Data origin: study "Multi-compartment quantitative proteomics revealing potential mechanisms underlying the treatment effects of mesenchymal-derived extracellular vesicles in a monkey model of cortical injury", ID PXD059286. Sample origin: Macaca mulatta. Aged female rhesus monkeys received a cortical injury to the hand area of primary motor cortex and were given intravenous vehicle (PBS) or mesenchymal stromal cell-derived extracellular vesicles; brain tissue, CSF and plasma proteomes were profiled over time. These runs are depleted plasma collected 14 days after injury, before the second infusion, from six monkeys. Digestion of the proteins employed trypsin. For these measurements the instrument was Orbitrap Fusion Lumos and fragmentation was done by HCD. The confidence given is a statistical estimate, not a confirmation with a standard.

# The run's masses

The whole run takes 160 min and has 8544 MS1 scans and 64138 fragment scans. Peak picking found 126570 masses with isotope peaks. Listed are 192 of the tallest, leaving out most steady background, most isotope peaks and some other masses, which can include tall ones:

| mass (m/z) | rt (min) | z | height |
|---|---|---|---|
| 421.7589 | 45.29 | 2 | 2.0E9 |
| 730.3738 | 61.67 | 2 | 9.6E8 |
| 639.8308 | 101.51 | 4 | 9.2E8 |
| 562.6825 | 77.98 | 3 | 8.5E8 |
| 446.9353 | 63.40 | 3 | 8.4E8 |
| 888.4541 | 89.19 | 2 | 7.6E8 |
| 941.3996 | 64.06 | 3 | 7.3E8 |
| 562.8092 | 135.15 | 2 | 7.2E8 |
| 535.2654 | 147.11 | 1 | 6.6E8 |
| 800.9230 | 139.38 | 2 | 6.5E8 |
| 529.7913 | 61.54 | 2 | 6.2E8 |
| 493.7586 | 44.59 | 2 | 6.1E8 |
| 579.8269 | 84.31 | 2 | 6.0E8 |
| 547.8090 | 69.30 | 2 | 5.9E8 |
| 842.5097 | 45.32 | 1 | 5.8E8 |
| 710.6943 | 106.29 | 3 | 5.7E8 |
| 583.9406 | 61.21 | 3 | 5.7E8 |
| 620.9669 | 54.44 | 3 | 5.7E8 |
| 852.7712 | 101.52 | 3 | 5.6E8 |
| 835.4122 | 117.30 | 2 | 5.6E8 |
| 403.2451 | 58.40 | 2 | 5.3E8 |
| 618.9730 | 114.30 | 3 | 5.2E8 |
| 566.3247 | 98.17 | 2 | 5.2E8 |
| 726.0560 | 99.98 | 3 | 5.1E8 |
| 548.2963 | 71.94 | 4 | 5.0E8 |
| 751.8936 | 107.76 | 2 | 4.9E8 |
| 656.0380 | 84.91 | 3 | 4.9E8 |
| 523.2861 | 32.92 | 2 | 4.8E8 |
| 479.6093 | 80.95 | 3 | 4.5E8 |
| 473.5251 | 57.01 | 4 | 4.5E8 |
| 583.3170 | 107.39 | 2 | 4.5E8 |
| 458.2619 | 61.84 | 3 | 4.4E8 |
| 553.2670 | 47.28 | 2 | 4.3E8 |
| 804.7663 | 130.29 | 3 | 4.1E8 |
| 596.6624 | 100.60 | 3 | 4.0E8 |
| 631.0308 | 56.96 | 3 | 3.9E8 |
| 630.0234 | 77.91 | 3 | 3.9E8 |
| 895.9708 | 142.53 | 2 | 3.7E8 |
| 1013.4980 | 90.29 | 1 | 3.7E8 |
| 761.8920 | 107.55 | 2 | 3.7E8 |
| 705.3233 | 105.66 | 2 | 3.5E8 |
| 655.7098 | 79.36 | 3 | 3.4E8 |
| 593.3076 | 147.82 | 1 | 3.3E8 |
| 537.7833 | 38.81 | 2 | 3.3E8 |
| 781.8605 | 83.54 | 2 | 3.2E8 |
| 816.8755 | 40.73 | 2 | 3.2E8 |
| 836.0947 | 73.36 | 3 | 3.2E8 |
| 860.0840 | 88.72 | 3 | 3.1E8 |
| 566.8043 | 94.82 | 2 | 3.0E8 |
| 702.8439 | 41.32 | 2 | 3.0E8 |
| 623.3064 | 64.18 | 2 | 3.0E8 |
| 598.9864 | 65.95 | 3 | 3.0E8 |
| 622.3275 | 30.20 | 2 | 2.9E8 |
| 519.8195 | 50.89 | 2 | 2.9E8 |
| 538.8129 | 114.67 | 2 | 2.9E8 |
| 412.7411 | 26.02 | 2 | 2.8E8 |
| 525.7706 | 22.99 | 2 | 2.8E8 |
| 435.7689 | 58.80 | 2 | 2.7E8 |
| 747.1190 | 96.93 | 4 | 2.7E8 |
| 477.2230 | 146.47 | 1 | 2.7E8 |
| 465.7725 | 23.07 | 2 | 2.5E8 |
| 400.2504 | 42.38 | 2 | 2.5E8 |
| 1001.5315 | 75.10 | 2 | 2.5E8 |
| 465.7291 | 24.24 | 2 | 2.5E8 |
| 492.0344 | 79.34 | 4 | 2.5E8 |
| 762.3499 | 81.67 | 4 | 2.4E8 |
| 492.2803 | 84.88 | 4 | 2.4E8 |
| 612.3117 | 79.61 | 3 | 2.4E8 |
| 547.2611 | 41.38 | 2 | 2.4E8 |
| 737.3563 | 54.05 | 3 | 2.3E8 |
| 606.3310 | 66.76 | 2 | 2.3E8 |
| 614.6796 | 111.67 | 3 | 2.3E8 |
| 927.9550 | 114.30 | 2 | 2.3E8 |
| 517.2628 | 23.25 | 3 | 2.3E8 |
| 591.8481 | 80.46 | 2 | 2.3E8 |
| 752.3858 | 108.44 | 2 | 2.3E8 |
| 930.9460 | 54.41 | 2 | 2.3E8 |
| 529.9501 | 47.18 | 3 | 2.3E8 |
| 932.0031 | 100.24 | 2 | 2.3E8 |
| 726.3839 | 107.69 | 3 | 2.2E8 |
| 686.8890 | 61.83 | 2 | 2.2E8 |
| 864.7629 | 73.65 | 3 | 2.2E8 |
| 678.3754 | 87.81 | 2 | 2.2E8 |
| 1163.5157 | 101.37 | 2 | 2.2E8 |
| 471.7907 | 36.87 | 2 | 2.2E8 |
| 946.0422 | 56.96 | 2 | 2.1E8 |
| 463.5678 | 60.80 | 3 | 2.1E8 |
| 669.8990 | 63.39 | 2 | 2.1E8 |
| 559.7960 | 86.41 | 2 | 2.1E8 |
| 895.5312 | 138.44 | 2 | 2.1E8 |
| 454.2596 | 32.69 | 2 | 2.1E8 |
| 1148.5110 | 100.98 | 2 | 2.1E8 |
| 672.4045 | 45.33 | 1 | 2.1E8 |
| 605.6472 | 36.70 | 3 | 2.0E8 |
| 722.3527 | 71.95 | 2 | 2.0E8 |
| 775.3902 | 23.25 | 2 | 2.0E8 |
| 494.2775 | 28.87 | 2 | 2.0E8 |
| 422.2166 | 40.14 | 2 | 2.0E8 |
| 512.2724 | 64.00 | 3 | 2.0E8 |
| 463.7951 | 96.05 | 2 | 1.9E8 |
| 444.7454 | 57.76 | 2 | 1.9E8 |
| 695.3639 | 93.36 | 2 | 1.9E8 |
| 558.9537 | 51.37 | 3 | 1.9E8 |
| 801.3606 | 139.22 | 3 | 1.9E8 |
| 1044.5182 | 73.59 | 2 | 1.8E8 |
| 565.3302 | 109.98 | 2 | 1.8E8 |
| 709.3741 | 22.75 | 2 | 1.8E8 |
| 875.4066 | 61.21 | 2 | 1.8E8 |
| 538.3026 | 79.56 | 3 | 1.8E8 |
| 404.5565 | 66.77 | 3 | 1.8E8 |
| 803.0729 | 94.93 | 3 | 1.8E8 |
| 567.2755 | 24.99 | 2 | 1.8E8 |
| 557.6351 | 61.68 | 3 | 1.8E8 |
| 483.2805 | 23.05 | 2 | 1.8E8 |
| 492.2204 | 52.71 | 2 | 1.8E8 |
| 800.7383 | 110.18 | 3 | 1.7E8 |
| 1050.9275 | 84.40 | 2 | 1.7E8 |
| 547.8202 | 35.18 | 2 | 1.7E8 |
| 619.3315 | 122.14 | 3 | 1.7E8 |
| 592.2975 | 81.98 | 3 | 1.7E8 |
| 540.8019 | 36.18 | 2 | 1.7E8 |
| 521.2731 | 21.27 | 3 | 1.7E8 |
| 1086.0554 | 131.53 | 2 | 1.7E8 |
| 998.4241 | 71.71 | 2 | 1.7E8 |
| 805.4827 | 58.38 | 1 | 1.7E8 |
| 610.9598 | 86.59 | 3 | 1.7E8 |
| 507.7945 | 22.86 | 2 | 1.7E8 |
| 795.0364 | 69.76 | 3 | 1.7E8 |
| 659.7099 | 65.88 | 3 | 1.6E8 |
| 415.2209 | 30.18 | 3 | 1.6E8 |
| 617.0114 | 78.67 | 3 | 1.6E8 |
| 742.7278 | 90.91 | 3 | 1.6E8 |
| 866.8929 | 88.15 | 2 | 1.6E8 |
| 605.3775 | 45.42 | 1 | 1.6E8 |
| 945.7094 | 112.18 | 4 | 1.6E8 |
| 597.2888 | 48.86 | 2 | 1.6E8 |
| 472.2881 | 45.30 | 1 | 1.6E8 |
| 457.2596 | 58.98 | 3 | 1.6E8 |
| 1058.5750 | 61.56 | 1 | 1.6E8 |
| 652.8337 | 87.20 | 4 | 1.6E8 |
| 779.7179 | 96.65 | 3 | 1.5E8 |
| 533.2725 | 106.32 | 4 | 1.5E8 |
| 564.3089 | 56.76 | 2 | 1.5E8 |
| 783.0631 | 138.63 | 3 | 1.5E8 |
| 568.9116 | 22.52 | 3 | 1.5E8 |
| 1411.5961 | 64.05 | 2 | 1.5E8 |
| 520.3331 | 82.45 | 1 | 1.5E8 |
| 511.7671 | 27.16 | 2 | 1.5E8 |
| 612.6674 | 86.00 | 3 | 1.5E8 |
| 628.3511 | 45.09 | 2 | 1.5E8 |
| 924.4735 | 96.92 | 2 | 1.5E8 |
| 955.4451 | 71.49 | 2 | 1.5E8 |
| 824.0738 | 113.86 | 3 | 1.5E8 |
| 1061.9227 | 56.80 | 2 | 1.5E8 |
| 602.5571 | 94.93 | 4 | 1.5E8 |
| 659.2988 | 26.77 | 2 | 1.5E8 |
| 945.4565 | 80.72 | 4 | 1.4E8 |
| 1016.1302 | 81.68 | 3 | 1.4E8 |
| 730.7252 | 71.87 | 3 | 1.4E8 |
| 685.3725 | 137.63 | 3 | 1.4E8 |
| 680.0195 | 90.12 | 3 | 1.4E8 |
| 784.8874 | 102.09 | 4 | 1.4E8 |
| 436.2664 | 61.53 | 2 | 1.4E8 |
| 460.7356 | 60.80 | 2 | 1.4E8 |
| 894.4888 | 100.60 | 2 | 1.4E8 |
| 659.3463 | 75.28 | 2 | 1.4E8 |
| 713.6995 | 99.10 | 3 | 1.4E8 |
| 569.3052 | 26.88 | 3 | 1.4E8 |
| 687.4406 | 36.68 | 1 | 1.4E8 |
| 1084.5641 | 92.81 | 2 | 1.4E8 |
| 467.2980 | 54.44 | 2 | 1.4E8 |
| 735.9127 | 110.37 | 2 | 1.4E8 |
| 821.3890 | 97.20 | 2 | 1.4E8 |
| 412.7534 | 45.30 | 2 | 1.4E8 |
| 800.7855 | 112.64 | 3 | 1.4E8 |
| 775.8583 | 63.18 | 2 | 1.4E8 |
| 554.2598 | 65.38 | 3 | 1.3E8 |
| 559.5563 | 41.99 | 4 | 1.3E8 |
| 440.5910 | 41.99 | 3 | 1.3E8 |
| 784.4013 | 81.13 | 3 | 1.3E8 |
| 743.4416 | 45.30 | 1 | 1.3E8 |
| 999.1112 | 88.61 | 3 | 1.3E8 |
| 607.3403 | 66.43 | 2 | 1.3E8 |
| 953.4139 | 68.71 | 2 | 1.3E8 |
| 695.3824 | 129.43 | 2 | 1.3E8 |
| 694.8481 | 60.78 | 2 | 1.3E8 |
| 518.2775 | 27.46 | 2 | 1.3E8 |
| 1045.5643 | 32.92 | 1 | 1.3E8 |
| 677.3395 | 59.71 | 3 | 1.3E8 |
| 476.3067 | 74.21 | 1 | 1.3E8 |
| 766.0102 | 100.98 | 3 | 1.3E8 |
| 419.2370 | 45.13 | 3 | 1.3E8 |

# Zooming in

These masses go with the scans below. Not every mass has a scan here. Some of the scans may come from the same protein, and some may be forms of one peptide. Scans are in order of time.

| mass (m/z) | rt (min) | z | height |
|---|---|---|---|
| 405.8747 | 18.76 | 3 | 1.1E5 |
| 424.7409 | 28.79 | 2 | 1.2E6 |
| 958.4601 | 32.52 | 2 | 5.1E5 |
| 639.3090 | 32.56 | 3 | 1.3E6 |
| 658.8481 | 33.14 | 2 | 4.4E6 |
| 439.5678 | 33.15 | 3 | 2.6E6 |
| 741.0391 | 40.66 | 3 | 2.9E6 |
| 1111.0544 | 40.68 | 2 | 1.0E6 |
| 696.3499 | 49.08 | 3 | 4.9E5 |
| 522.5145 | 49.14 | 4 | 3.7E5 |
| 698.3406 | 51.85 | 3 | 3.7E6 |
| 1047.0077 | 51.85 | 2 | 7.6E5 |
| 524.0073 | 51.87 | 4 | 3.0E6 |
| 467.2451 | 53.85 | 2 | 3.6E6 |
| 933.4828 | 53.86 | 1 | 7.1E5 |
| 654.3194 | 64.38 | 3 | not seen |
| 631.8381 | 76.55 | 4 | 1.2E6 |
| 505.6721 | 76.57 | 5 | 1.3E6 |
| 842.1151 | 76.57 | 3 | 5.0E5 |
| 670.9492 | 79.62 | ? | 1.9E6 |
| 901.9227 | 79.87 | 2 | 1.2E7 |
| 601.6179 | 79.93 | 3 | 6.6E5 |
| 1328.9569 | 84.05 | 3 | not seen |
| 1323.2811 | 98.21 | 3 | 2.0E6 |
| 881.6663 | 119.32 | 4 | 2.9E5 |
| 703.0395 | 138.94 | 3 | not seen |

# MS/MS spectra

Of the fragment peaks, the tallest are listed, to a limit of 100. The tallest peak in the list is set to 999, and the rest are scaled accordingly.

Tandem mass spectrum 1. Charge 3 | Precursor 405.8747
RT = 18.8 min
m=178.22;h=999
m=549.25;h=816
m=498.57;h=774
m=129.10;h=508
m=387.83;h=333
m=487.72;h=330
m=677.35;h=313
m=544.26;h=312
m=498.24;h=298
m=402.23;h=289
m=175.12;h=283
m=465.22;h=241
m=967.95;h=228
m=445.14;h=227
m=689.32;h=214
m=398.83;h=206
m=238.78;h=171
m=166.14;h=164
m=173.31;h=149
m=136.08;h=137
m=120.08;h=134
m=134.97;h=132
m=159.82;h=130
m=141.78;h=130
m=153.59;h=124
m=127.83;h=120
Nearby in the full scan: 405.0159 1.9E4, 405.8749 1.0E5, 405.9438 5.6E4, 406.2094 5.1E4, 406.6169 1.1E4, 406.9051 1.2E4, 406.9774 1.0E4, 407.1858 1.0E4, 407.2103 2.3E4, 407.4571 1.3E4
Explained peaks:
175.12,y1 +R
549.25,y4 +DVC[Carbamidomethyl]
677.35,y5 +K
487.72,y7++ +C[Carbamidomethyl]H
544.26,y8++ +I
Assignment: KIC[Carbamidomethyl]HKDVC[Carbamidomethyl]R (almost certain, 99%)
Protein: Complement C3 (LOC714514, A0A1D5QCC0)

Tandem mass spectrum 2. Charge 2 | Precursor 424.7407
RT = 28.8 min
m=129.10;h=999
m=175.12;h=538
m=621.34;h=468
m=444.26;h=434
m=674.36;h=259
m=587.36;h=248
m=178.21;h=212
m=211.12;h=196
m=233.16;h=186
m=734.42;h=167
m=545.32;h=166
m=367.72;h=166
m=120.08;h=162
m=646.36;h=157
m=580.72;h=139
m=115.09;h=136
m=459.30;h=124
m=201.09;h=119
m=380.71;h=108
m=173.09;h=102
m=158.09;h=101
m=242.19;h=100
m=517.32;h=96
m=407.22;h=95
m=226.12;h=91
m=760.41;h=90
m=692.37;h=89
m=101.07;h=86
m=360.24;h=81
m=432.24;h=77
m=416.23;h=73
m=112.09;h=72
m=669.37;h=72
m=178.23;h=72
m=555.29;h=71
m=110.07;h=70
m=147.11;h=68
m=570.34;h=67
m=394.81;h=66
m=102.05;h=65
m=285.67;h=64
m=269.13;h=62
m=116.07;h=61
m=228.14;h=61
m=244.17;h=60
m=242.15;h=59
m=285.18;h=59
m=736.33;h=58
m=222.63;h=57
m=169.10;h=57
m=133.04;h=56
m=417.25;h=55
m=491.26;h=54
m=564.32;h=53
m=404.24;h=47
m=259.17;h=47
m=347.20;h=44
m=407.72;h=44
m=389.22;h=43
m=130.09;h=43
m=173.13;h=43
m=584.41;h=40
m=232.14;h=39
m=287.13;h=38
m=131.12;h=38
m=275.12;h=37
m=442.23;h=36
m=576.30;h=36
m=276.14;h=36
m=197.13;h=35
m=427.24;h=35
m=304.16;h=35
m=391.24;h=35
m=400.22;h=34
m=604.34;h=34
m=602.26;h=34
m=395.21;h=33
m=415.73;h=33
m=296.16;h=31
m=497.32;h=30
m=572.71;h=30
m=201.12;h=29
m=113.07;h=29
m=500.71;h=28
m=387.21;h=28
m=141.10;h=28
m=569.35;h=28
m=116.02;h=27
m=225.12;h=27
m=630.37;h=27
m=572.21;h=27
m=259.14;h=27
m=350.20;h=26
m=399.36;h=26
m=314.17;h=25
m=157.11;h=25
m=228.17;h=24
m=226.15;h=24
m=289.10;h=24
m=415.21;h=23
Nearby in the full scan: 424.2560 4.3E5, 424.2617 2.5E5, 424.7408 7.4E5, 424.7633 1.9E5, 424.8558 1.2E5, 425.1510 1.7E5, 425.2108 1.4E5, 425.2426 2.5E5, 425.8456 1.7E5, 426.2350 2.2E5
Explained peaks:
175.12,y1 +R
304.16,y2 +E
417.25,y3 +L
564.32,y4 +F
621.34,y5 +G
389.22,y6++ +R
228.14,b2 +AR
432.24,b4 +GF
545.32,b5 +L
674.36,b6 +E
157.11,y1-H2O
158.09,y1-NH3
287.13,y2-NH3
400.22,y3-NH3
760.41,y6-NH3
380.71,y6-NH3++
211.12,b2-NH3
415.21,b4-NH3
517.32,a5
646.36,a6
415.73,prec-H2O++
416.23,prec-NH3++
102.05,immonium E
112.09,immonium R-NH3
120.08,immonium F
Assignment: ARGFLER (almost certain, 99%)
Protein: Complement C3 (LOC714514, A0A1D5QCC0)

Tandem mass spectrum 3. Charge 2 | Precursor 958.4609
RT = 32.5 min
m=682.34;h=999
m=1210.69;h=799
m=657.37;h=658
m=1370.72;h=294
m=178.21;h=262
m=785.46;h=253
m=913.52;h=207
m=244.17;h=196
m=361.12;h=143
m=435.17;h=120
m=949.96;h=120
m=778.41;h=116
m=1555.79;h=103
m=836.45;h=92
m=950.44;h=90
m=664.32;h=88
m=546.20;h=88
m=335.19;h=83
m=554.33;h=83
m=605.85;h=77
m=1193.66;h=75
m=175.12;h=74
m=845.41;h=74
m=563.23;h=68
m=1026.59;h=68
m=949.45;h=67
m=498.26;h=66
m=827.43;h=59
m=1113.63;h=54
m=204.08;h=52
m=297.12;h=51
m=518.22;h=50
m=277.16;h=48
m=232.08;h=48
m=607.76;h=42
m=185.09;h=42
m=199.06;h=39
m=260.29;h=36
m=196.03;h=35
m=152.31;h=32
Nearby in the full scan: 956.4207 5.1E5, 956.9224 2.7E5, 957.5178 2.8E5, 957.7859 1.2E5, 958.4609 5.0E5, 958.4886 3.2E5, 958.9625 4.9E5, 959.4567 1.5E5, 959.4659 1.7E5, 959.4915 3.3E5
Explained peaks:
175.12,y1 +R
657.37,y6
785.46,y7 +K
913.52,y8 +Q
1026.59,y9 +L
1113.63,y10 +S
1210.69,y11 +P
605.85,y11++
1370.72,y12 +C[Carbamidomethyl]
1555.79,y14 +GQ
778.41,y14++
232.08,b2 +C[Carbamidomethyl]A
361.12,b3 +E
546.20,b5 +GQ
1193.66,y11-NH3
204.08,a2
949.45,prec-H2O++
949.96,prec-NH3++
185.09,int. PS
554.33,int. PSLQK
Assignment: C[Carbamidomethyl]AEGQC[Carbamidomethyl]PSLQKPSGQLR (almost certain, 99%)
Protein: Complement C3 (LOC714514, A0A1D5QCC0)

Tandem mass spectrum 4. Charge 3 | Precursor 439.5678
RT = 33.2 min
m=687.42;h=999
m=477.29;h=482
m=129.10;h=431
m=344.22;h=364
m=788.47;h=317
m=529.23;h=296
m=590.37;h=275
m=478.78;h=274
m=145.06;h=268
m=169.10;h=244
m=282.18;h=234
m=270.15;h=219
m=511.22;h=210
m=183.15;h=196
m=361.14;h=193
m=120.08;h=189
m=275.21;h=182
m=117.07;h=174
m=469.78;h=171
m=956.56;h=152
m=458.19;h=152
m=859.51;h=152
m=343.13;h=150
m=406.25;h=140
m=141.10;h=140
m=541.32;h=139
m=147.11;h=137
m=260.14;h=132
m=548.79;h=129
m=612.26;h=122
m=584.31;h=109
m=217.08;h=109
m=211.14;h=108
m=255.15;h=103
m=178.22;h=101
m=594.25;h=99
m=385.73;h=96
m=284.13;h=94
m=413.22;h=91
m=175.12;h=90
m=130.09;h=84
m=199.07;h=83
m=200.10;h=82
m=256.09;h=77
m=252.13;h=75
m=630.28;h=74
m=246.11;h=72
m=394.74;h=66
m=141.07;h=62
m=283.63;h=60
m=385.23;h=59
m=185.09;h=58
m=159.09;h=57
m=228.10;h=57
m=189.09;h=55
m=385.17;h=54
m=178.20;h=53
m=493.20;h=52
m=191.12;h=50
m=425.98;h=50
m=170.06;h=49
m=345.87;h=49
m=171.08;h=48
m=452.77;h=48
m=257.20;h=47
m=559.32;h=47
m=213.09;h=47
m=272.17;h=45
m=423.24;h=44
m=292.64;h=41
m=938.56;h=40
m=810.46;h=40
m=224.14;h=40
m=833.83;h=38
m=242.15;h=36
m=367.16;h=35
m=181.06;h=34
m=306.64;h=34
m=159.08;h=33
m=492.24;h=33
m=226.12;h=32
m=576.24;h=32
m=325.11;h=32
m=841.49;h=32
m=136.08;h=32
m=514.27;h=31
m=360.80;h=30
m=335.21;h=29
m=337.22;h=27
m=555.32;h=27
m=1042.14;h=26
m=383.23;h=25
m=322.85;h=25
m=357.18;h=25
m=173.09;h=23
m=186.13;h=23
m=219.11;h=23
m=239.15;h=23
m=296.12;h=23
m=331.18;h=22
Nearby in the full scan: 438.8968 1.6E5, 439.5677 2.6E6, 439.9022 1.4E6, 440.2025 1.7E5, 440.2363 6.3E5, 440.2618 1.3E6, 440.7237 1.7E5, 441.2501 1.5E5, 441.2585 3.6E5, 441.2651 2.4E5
Explained peaks:
147.11,y1 +K
275.21,y2 +K
406.25,y3 +M
477.29,y4 +A
239.15,y4++
590.37,y5 +L
687.42,y6 +P
344.22,y6++
788.47,y7 +T
394.74,y7++
859.51,y8 +A
956.56,y9 +P
478.78,y9++
145.06,b2 +SG
246.11,b3 +T
361.14,b4 +D
458.19,b5 +P
529.23,b6 +A
630.28,b7 +T
129.10,y1-H2O
130.09,y1-NH3
257.20,y2-H2O
385.73,y7-H2O++
841.49,y8-H2O
469.78,y9-H2O++
228.10,b3-H2O
343.13,b4-H2O
511.22,b6-H2O
612.26,b7-H2O
117.07,a2
141.07,int. GT-H2O
141.10,int. PA-CO
159.08,int. GT
169.10,int. PA
173.09,int. AT
183.15,int. PL-CO
185.09,int. DP-CO
189.09,int. TD-CO
199.07,int. TD-H2O
211.14,int. PL
213.09,int. DP
217.08,int. TD
252.13,int. PAT-H2O
260.14,int. MK
270.15,int. PAT
282.18,int. PLA
284.13,int. DPA
383.23,int. ATPL
385.17,int. TDPA
413.22,int. PLAM
541.32,int. PLAMK
Assignment: SGTDPATPLAMKK (almost certain, 99%)
Protein: Complement C3 (LOC714514, A0A1D5QCC0)

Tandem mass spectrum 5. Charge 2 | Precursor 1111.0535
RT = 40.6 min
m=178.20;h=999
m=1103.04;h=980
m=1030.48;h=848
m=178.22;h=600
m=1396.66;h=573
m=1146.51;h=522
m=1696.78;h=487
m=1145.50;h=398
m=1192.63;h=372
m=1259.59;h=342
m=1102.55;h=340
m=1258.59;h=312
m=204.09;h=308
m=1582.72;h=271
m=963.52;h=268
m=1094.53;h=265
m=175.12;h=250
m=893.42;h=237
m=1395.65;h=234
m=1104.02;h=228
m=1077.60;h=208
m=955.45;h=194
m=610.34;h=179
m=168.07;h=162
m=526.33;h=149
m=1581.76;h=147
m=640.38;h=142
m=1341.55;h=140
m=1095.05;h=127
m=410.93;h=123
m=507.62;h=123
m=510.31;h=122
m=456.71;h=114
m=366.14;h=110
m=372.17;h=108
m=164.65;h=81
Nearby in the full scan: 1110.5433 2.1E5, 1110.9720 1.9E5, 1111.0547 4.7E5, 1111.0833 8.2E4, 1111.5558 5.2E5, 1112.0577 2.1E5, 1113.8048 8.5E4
Explained peaks:
175.12,y1 +R
893.42,y7
1030.48,y8 +H
1145.50,y9 +D
1258.59,y10 +I
1395.65,y11 +H
1581.76,y12 +W
526.33,b5
640.38,b6 +N
963.52,b8 +WH
1102.55,prec-NH3++
1146.51,y9 isotope
1259.59,y10 isotope
Assignment: KALNVNWHIDHNNAYQQR (highly likely, 90%)
Protein: Complement C3 (LOC714514, A0A1D5QCC0)

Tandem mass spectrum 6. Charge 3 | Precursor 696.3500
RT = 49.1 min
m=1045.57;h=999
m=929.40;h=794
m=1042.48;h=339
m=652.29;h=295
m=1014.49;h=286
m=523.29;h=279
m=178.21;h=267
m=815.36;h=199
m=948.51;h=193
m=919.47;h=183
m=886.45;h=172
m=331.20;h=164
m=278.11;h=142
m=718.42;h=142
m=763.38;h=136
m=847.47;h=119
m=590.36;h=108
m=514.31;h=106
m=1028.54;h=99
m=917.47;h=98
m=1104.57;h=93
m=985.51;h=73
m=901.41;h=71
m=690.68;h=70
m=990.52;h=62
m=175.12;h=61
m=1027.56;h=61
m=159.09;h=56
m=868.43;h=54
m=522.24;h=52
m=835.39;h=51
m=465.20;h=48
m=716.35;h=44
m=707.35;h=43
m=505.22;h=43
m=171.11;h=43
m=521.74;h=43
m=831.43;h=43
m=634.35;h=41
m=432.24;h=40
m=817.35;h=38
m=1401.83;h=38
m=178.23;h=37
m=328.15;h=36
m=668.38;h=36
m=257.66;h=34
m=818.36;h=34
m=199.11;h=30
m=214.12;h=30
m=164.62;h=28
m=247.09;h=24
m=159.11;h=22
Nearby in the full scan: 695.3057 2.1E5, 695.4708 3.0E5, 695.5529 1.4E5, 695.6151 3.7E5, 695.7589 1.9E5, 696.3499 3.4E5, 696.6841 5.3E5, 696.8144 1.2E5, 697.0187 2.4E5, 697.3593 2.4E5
Explained peaks:
590.36,y5
718.42,y6 +Q
847.47,y7 +E
948.51,y8 +T
1045.57,y9 +P
523.29,y9++
505.22,b4
652.29,b5 +F
815.36,b6 +Y
929.40,b7 +N
465.20,b7++
1042.48,b8 +L
521.74,b8++
1027.56,y9-H2O
1028.54,y9-NH3
1014.49,a8
690.68,prec-NH3+++
199.11,int. PT
278.11,int. YN
328.15,int. PTE
522.24,b8++ isotope
Assignment: RC[Carbamidomethyl]STFYNLPTEQSSLRK (almost certain, 99%)
Protein: Complement C3 (LOC714514, A0A1D5QCC0)
Another precursor seems to contribute: VAWKADGSAVNAGVETTTPSK, 3+, precursor 697.02. Ions: b2 171.11, y3 331.20, y4 432.24, y6 634.35, y7 763.38, b9 886.45, y9 919.47

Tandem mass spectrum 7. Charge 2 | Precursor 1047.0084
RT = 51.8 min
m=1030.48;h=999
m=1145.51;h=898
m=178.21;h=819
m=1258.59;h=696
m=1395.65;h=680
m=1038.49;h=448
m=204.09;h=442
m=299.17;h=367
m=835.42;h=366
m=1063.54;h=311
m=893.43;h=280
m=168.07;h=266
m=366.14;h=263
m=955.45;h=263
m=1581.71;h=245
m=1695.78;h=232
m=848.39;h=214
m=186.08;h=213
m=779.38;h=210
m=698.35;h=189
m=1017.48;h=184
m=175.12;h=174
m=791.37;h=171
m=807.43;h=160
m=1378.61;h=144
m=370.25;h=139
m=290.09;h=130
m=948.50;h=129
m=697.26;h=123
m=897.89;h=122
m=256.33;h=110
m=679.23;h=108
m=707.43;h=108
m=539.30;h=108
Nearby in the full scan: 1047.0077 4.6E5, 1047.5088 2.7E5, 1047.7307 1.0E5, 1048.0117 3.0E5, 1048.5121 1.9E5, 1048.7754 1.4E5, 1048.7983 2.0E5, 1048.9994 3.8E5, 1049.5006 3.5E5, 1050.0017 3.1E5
Compared with scan 5, the neutral mass is about 128.09 Da lighter. The peaks in common include that scan's y1, y7, y8, y9, y10 and y11. Shifted by that mass: scan 5's b8 to 835.42 (b7 here).
Explained peaks:
175.12,y1 +R
779.38,y6
893.43,y7 +N
1030.48,y8 +H
1145.51,y9 +D
1258.59,y10 +I
1395.65,y11 +H
1581.71,y12 +W
791.37,y12++
1695.78,y13 +N
848.39,y13++
299.17,b3 +ALN
835.42,b7
948.50,b8 +I
1063.54,b9 +D
1378.61,y11-NH3
807.43,a7
1038.49,prec-NH3++
Assignment: ALNVNWHIDHNNAYQQR (almost certain, 99%)
Protein: Complement C3 (LOC714514, A0A1D5QCC0)

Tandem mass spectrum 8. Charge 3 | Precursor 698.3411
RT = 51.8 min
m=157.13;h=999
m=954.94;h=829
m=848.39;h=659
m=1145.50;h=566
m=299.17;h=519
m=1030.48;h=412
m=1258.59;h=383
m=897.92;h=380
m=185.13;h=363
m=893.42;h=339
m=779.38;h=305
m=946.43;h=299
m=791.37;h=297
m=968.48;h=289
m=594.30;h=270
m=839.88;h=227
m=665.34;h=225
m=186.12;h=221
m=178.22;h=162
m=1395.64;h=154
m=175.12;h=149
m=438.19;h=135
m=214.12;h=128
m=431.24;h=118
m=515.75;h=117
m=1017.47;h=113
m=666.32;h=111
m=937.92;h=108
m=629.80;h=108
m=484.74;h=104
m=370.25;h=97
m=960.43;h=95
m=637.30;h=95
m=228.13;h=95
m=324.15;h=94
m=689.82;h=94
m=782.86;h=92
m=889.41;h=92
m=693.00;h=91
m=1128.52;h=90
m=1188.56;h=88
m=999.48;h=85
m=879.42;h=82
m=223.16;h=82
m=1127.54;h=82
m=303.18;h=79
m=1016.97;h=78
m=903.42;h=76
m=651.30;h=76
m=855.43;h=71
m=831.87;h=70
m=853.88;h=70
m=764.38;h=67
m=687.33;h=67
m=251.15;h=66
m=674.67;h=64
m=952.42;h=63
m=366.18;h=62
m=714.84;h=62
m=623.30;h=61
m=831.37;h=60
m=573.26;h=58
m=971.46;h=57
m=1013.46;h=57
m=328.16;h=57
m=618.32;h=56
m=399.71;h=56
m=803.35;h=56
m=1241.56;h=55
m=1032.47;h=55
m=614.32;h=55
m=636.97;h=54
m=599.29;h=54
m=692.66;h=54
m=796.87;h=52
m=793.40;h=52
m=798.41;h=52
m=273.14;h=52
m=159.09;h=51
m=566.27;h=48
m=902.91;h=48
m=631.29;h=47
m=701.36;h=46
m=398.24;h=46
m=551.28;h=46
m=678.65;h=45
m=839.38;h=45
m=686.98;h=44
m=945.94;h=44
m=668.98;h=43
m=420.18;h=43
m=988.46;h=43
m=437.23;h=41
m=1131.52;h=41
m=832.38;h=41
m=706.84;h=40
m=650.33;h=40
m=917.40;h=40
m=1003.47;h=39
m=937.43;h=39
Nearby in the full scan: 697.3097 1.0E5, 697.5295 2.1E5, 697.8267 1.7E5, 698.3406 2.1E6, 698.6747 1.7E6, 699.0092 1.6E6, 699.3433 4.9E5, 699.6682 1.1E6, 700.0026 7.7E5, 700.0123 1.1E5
Same neutral mass as scan 7, in a different charge state and at about the same time. Shared peaks include that scan's y6, y7, y8, y9, y10, y11, y12++ and y13++.
Explained peaks:
175.12,y1 +R
303.18,y2 +Q
431.24,y3 +Q
594.30,y4 +Y
665.34,y5 +A
779.38,y6 +N
893.42,y7 +N
1030.48,y8 +H
515.75,y8++
1145.50,y9 +D
573.26,y9++
1258.59,y10 +I
629.80,y10++
1395.64,y11 +H
791.37,y12++ +W
848.39,y13++ +N
897.92,y14++ +V
954.94,y15++ +N
636.97,y15+++
674.67,y16+++ +L
185.13,b2 +AL
299.17,b3 +N
398.24,b4 +V
714.84,b12++
1013.46,y8-NH3
1241.56,y10-NH3
689.82,y11-NH3++
782.86,y12-NH3++
839.38,y13-H2O++
839.88,y13-NH3++
889.41,y14-NH3++
945.94,y15-H2O++
946.43,y15-NH3++
157.13,a2
370.25,a4
692.66,prec-NH3+++
186.12,int. NV-CO
214.12,int. NV
223.16,int. HI-CO
228.13,int. LN
251.15,int. HI
324.15,int. WH
328.16,int. NVN
366.18,int. HID
437.23,int. WHI
438.19,int. NWH
551.28,int. NWHI
159.09,immonium W
637.30,y15+++ isotope
Assignment: ALNVNWHIDHNNAYQQR (almost certain, 99%)
Protein: Complement C3 (LOC714514, A0A1D5QCC0)

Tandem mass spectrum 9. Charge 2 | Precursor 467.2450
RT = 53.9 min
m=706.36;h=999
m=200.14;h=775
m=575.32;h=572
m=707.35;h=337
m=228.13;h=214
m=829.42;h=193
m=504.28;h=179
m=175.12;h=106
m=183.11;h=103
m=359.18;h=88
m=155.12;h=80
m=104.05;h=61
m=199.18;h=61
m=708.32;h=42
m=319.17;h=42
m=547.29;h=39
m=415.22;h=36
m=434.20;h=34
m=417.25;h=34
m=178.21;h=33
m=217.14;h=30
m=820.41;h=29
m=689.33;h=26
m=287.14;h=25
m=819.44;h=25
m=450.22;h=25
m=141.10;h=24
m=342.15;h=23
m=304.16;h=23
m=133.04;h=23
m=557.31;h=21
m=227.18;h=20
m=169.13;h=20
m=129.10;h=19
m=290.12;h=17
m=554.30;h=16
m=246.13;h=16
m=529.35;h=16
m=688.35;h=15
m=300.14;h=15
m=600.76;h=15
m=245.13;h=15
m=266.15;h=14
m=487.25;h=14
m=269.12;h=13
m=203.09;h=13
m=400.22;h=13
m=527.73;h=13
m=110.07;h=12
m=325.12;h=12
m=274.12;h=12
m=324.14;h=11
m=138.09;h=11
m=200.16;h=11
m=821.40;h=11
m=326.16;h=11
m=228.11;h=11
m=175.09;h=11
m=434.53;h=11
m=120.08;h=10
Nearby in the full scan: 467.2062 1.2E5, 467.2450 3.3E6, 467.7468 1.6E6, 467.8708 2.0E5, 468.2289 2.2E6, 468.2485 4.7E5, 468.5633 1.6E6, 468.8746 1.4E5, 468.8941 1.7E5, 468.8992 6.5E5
Explained peaks:
175.12,y1 +R
304.16,y2 +E
417.25,y3 +I
504.28,y4 +S
575.32,y5 +A
706.36,y6 +M
819.44,y7 +L
228.13,b2 +NL
359.18,b3 +M
287.14,y2-NH3
400.22,y3-NH3
487.25,y4-NH3
557.31,y5-H2O
688.35,y6-H2O
689.33,y6-NH3
342.15,b3-NH3
200.14,a2
175.09,int. MA-CO
203.09,int. MA
217.14,int. LM-CO
245.13,int. LM
290.12,int. MAS
104.05,immonium M
Assignment: NLMASIER (almost certain, 99%)
Protein: Complement C3 (LOC714514, A0A1D5QCC0)

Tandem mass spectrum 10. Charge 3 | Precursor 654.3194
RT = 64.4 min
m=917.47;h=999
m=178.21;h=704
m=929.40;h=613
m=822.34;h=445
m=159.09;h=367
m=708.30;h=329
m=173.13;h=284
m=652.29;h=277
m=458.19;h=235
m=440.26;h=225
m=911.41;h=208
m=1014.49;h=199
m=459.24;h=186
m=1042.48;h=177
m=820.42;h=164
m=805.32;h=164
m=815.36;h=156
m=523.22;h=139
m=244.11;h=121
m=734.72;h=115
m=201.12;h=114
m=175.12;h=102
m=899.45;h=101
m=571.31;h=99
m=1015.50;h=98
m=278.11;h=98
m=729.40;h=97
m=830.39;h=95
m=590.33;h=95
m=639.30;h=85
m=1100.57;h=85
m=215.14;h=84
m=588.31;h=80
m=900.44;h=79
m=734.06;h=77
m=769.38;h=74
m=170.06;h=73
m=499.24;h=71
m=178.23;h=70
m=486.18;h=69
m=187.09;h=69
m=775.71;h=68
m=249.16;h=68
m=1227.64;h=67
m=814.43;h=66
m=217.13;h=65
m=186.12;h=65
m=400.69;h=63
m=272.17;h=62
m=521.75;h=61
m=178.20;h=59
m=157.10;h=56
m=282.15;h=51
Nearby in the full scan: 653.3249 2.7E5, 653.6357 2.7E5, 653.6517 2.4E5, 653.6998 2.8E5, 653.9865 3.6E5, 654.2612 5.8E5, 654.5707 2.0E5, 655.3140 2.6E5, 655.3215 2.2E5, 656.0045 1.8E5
Explained peaks:
175.12,y1 +R
590.33,y5
820.42,y7 +TE
917.47,y8 +P
459.24,y8++
652.29,b5
815.36,b6 +Y
929.40,b7 +N
1042.48,b8 +L
521.75,b8++
899.45,y8-H2O
900.44,y8-NH3
769.38,y13-H2O++
244.11,b4-H2O++
1014.49,a8
Assignment: RC[Carbamidomethyl]STFYNLPTEQSSLR with an M+2 precursor (highly likely, 90%)
Protein: Complement C3 (LOC714514, A0A1D5QCC0)

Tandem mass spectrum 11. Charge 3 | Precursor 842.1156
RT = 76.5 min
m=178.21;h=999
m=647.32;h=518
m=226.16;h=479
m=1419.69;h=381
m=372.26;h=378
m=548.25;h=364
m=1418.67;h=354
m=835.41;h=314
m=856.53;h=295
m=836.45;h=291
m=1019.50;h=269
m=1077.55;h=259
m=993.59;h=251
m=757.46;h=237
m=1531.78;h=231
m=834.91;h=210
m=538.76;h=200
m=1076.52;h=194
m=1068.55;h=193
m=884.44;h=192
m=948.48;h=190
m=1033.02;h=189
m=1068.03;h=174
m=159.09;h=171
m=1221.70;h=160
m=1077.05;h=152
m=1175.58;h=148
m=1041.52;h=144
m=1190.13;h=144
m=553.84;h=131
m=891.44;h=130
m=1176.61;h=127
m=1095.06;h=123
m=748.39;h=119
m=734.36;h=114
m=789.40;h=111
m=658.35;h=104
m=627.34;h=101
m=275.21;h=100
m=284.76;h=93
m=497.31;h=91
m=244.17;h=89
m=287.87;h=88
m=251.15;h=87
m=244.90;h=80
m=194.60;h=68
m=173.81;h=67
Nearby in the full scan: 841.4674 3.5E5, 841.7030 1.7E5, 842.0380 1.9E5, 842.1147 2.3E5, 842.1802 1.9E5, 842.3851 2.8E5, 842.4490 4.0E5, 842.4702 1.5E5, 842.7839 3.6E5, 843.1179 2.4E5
Explained peaks:
275.21,y2 +KK
372.26,y3 +P
757.46,y7
856.53,y8 +V
993.59,y9 +H
553.84,y10++ +L
1221.70,y11 +D
548.25,b4
647.32,b5 +V
891.44,b7 +PF
1019.50,b8 +Q
1076.52,b9 +G
538.76,b9++
1175.58,b10 +V
1418.67,b12 +QD
1531.78,b13 +L
834.91,b14++ +H
884.44,b15++ +V
948.48,b16++ +Q
1041.52,b18++ +VS
1077.05,b19++ +A
1033.02,b18-NH3++
1068.03,b19-H2O++
1068.55,b19-NH3++
836.45,prec-NH3+++
226.16,int. PK
251.15,int. LH
835.41,b14++ isotope
1077.55,b19++ isotope
Assignment: FREDVPFQGVQDLHVQVSAPKK (almost certain, 99%)
Protein: Complement C3 (LOC714514, A0A1D5QCC0)

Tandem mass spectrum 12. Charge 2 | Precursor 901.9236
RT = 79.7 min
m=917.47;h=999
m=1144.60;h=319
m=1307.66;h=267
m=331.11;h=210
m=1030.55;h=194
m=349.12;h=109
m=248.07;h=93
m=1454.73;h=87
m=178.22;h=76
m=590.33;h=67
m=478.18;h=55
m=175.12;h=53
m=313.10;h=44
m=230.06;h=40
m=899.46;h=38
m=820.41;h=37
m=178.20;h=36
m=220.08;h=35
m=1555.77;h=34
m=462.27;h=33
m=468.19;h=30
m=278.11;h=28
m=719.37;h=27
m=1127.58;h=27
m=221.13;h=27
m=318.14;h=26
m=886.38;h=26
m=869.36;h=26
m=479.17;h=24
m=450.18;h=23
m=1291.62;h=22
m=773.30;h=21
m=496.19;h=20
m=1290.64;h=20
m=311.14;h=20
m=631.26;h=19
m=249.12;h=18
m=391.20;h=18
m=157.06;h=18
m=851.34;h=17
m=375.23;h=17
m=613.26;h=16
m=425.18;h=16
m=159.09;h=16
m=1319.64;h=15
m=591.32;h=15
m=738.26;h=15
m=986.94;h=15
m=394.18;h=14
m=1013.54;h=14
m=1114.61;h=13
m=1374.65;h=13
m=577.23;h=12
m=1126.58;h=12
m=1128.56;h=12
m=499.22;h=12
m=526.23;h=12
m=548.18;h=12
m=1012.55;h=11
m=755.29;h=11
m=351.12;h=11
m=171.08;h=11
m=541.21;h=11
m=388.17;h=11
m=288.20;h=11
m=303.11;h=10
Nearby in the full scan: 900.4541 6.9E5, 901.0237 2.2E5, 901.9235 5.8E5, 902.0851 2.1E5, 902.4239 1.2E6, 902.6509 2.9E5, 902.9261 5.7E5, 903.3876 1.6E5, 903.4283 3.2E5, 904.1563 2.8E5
Explained peaks:
175.12,y1 +R
288.20,y2 +L
375.23,y3 +S
462.27,y4 +S
590.33,y5 +Q
719.37,y6 +E
820.41,y7 +T
917.47,y8 +P
1030.55,y9 +L
1144.60,y10 +N
1307.66,y11 +Y
1454.73,y12 +F
1555.77,y13 +T
248.07,b2 +C[Carbamidomethyl]S
349.12,b3 +T
496.19,b4 +F
773.30,b6 +YN
886.38,b7 +L
899.46,y8-H2O
1012.55,y9-H2O
1126.58,y10-H2O
1127.58,y10-NH3
1290.64,y11-NH3
230.06,b2-H2O
331.11,b3-H2O
478.18,b4-H2O
755.29,b6-H2O
220.08,a2
468.19,a4
221.13,int. TF-CO
249.12,int. TF
278.11,int. YN
311.14,int. FY
391.20,int. YNL
425.18,int. FYN
499.22,int. STFY
526.23,int. TFYN
Assignment: C[Carbamidomethyl]STFYNLPTEQSSLR (almost certain, 99%)
Protein: Complement C3 (LOC714514, A0A1D5QCC0)

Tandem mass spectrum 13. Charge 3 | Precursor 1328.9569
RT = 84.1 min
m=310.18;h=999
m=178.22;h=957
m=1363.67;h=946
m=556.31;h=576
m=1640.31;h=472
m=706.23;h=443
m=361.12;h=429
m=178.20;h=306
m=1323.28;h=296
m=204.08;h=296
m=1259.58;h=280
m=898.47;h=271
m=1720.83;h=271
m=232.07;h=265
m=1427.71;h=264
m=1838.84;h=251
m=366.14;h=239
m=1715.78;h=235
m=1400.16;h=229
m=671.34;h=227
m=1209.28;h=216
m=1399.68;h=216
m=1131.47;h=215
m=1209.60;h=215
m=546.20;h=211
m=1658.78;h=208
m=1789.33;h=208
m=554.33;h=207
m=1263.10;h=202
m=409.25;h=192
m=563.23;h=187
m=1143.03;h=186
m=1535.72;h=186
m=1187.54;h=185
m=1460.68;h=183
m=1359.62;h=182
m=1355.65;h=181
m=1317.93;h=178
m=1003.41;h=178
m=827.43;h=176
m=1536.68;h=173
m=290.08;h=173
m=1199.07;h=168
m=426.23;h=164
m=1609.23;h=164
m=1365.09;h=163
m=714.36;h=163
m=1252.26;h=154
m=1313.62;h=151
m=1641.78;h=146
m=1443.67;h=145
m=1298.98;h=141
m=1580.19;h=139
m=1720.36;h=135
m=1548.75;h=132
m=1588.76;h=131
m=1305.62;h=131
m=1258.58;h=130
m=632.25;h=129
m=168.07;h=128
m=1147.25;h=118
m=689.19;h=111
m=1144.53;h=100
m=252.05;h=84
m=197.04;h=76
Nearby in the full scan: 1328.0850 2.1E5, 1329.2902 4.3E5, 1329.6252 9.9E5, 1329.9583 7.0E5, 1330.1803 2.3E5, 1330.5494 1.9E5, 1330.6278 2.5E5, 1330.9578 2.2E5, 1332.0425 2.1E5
Compared with scan 3, this peptide measures about 2068.94 Da heavier. Shared peaks include scan 3's b2, b3 and b5. Shifted by that mass, divided by the ion's charge: that scan's y11++ to 1640.31 (y29++ here).
Explained peaks:
310.18,y2 +YK
409.25,y3 +V
556.31,y4 +F
671.34,y5 +D
827.43,y7 +GV
898.47,y8 +A
1187.54,y10 +C[Carbamidomethyl]E
1258.58,y11 +A
1359.62,y12 +T
1460.68,y13 +T
1363.67,y24++
1427.71,y25++ +K
1640.31,y29++
1720.36,y30++ +C[Carbamidomethyl]
232.07,b2 +C[Carbamidomethyl]A
361.12,b3 +E
546.20,b5 +GQ
706.23,b6 +C[Carbamidomethyl]
1003.41,b9 +PSL
1131.47,b10 +Q
1199.07,b21++
1263.10,b22++ +Q
1313.62,b23++ +T
1399.68,b25++ +TA
1443.67,y13-NH3
1355.65,b24-NH3++
1323.28,prec-NH3+++
426.23,int. PSLQ
554.33,int. PSLQK
Assignment: C[Carbamidomethyl]AEGQC[Carbamidomethyl]PSLQKPSGQLRQEELQTTAC[Carbamidomethyl]EAGVDFVYK (almost certain, 99%)
Protein: Complement C3 (LOC714514, A0A1D5QCC0)

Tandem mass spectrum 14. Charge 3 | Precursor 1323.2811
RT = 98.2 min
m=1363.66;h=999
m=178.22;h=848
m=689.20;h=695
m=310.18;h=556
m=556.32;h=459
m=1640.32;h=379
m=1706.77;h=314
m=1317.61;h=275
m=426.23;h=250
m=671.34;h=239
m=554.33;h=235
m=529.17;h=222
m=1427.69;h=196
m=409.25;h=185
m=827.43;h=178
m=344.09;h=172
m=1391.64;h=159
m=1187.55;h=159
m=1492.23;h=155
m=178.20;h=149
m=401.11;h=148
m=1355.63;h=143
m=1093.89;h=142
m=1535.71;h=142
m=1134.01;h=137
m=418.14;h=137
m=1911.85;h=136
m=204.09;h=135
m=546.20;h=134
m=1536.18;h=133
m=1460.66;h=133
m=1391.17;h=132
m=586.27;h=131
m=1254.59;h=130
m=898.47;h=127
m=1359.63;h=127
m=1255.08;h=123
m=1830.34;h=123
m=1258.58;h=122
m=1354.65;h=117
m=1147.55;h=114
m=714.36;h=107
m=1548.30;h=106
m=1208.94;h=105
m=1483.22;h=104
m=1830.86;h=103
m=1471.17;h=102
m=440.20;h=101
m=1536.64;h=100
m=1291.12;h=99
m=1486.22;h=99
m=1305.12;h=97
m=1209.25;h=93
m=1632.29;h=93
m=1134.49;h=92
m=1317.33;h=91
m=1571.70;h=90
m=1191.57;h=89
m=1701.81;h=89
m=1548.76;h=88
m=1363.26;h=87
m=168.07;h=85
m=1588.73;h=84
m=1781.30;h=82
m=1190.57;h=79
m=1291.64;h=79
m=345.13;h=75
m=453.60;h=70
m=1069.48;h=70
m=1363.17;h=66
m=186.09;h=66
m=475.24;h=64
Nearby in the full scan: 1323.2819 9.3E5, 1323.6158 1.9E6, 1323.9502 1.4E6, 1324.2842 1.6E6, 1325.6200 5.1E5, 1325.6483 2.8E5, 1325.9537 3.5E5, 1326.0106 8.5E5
Against scan 13, this peptide measures about 17.03 Da lighter. Shared peaks include that scan's y8, y10, y11, y12, y13, y24++, y25++ and y29++. Shifted by that mass, divided by the ion's charge: scan 13's b3 to 344.09, b5 to 529.17, b6 to 689.20, b21++ to 1190.57, b22++ to 1254.59.
Explained peaks:
310.18,y2 +YK
409.25,y3 +V
556.32,y4 +F
671.34,y5 +D
827.43,y7 +GV
898.47,y8 +A
1187.55,y10 +C[Carbamidomethyl]E
1258.58,y11 +A
1359.63,y12 +T
1460.66,y13 +T
1588.73,y14 +Q
1701.81,y15 +L
1830.86,y16 +E
1363.66,y24++
1427.69,y25++ +K
1548.30,y27++ +LQ
1640.32,y29++ +PS
344.09,b3 +C[Pyro-carbamidomethyl]AE
401.11,b4 +G
529.17,b5 +Q
689.20,b6 +C[Carbamidomethyl]
1069.48,b19++
1134.01,b20++ +E
1190.57,b21++ +L
1254.59,b22++ +Q
1305.12,b23++ +T
1355.63,b24++ +T
1391.17,b25++ +A
1471.17,b26++ +C[Carbamidomethyl]
1535.71,b27++ +E
1706.77,b31++
1571.70,y14-NH3
1354.65,y24-H2O++
1483.22,y26-NH3++
1317.61,prec-NH3+++
186.09,int. GQ
418.14,int. C[Carbamidomethyl]EAG
426.23,int. PSLQ
554.33,int. PSLQK
Assignment: C[Pyro-carbamidomethyl]AEGQC[Carbamidomethyl]PSLQKPSGQLRQEELQTTAC[Carbamidomethyl]EAGVDFVYK (more likely than not, 70%)
Protein: Complement C3 (LOC714514, A0A1D5QCC0), if the peptide is right

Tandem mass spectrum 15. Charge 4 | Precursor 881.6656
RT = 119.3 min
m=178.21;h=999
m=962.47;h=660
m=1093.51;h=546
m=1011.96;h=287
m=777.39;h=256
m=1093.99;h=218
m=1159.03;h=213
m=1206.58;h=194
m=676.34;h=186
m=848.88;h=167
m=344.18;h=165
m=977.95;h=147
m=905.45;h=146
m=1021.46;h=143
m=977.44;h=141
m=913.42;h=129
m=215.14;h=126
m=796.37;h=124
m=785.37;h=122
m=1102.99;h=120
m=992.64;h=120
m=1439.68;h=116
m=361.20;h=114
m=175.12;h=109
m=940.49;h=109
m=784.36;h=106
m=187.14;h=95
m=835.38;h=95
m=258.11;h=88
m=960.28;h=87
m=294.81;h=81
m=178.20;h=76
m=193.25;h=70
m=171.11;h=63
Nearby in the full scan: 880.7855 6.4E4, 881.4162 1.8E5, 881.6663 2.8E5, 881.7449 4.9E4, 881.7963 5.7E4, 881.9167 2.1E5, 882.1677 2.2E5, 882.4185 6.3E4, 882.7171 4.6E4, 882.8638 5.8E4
Explained peaks:
175.12,y1 +R
361.20,y2 +W
676.34,y5 +SDL
777.39,y6 +T
905.45,y7 +Q
962.47,y8 +G
1093.51,y9 +M
1206.58,y10 +I
1439.68,b13
784.36,b14++ +Q
848.88,b15++ +E
977.44,b17++ +QE
1159.03,b20++ +SYL
1011.96,b18-H2O++
1093.99,b19-NH3++
258.11,int. QE
Assignment: FISHATC[Carbamidomethyl]HDSLGLQEQESYLIMGQTSDLWR with an M+1 precursor (highly likely, 90%)
Protein: Complement C3 (LOC714514, A0A1D5QCC0)

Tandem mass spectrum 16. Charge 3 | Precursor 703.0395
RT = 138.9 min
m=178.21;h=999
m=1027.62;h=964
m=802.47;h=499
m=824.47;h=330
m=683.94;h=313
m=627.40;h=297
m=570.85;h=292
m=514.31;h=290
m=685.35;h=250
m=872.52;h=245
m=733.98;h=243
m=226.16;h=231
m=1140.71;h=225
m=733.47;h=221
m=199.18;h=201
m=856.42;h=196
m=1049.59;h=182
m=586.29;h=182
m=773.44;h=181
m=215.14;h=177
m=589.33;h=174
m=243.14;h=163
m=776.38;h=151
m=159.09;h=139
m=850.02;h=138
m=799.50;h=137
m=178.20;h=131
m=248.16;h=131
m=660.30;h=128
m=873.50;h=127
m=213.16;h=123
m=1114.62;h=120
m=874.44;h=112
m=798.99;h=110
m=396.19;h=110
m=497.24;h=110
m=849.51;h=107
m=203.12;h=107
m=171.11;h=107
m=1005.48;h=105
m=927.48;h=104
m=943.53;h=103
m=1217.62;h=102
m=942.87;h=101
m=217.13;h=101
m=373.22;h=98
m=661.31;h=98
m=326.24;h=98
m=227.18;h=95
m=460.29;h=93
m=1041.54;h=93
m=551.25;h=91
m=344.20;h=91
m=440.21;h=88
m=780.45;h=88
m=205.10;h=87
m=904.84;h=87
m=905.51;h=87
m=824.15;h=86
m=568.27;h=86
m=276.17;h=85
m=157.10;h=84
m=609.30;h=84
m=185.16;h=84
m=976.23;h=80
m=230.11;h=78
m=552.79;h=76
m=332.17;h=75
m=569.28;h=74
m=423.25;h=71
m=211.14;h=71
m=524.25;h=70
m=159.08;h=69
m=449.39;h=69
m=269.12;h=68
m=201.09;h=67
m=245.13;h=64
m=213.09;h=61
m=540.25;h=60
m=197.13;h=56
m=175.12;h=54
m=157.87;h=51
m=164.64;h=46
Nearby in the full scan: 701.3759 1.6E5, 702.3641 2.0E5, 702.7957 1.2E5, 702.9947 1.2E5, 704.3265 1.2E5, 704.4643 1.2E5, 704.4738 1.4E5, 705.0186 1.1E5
Explained peaks:
175.12,y1 +R
276.17,y2 +T
460.29,y4 +AL
589.33,y5 +E
773.44,y7 +AL
872.52,y8 +V
243.14,b2 +EL
396.19,b5-H2O
215.14,a2
Assignment: ELGGGFGSTQTTVVALEALTR (highly likely, 90%)
Protein: Complement C3 (LOC714514, A0A1D5QCC0)

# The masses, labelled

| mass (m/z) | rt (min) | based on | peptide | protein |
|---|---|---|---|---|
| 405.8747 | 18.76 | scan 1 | KIC[Carbamidomethyl]HKDVC[Carbamidomethyl]R | Complement C3 (A0A1D5QCC0) |
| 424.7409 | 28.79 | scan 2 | ARGFLER | Complement C3 (A0A1D5QCC0) |
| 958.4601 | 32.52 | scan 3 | C[Carbamidomethyl]AEGQC[Carbamidomethyl]PSLQKPSGQLR | Complement C3 (A0A1D5QCC0) |
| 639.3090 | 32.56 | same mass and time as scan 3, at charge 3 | C[Carbamidomethyl]AEGQC[Carbamidomethyl]PSLQKPSGQLR | Complement C3 (A0A1D5QCC0) |
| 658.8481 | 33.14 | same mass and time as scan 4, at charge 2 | SGTDPATPLAMKK | Complement C3 (A0A1D5QCC0) |
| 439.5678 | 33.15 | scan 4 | SGTDPATPLAMKK | Complement C3 (A0A1D5QCC0) |
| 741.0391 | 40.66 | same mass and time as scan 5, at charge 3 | KALNVNWHIDHNNAYQQR | Complement C3 (A0A1D5QCC0) |
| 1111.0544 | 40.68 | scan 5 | KALNVNWHIDHNNAYQQR | Complement C3 (A0A1D5QCC0) |
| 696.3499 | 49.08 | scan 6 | RC[Carbamidomethyl]STFYNLPTEQSSLRK | Complement C3 (A0A1D5QCC0) |
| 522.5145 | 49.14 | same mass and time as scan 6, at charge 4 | RC[Carbamidomethyl]STFYNLPTEQSSLRK | Complement C3 (A0A1D5QCC0) |
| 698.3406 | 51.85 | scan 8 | ALNVNWHIDHNNAYQQR | Complement C3 (A0A1D5QCC0) |
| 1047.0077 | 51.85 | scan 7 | ALNVNWHIDHNNAYQQR | Complement C3 (A0A1D5QCC0) |
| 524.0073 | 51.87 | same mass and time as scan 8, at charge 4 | ALNVNWHIDHNNAYQQR | Complement C3 (A0A1D5QCC0) |
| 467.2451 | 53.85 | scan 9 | NLMASIER | Complement C3 (A0A1D5QCC0) |
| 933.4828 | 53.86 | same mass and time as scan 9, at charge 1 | NLMASIER | Complement C3 (A0A1D5QCC0) |
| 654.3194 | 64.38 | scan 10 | RC[Carbamidomethyl]STFYNLPTEQSSLR with an M+2 precursor | Complement C3 (A0A1D5QCC0) |
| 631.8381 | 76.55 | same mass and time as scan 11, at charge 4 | FREDVPFQGVQDLHVQVSAPKK | Complement C3 (A0A1D5QCC0) |
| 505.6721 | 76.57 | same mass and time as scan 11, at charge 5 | FREDVPFQGVQDLHVQVSAPKK | Complement C3 (A0A1D5QCC0) |
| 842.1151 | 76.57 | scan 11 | FREDVPFQGVQDLHVQVSAPKK | Complement C3 (A0A1D5QCC0) |
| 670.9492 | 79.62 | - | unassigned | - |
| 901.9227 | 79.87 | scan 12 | C[Carbamidomethyl]STFYNLPTEQSSLR | Complement C3 (A0A1D5QCC0) |
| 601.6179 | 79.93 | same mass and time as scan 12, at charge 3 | C[Carbamidomethyl]STFYNLPTEQSSLR | Complement C3 (A0A1D5QCC0) |
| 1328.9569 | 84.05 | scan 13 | C[Carbamidomethyl]AEGQC[Carbamidomethyl]PSLQKPSGQLRQEELQTTAC[Carbamidomethyl]EAGVDFVYK | Complement C3 (A0A1D5QCC0) |
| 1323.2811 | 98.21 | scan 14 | C[Pyro-carbamidomethyl]AEGQC[Carbamidomethyl]PSLQKPSGQLRQEELQTTAC[Carbamidomethyl]EAGVDFVYK (uncertain) | Complement C3 (A0A1D5QCC0), if the peptide is right |
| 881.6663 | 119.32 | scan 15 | FISHATC[Carbamidomethyl]HDSLGLQEQESYLIMGQTSDLWR with an M+1 precursor | Complement C3 (A0A1D5QCC0) |
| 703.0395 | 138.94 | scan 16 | ELGGGFGSTQTTVVALEALTR | Complement C3 (A0A1D5QCC0) |

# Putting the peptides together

- Scans 1, 2, 3, 4, 5, 6, 7, 8, 9, 10, 11, 12, 13, 15 and 16: 14 peptides of Complement C3 (LOC714514, A0A1D5QCC0). These scans cover residues 1249-1263, 1348-1407, 1572-1631 and 1658-1700 of its 1747 residues. Scan 14 may belong here too.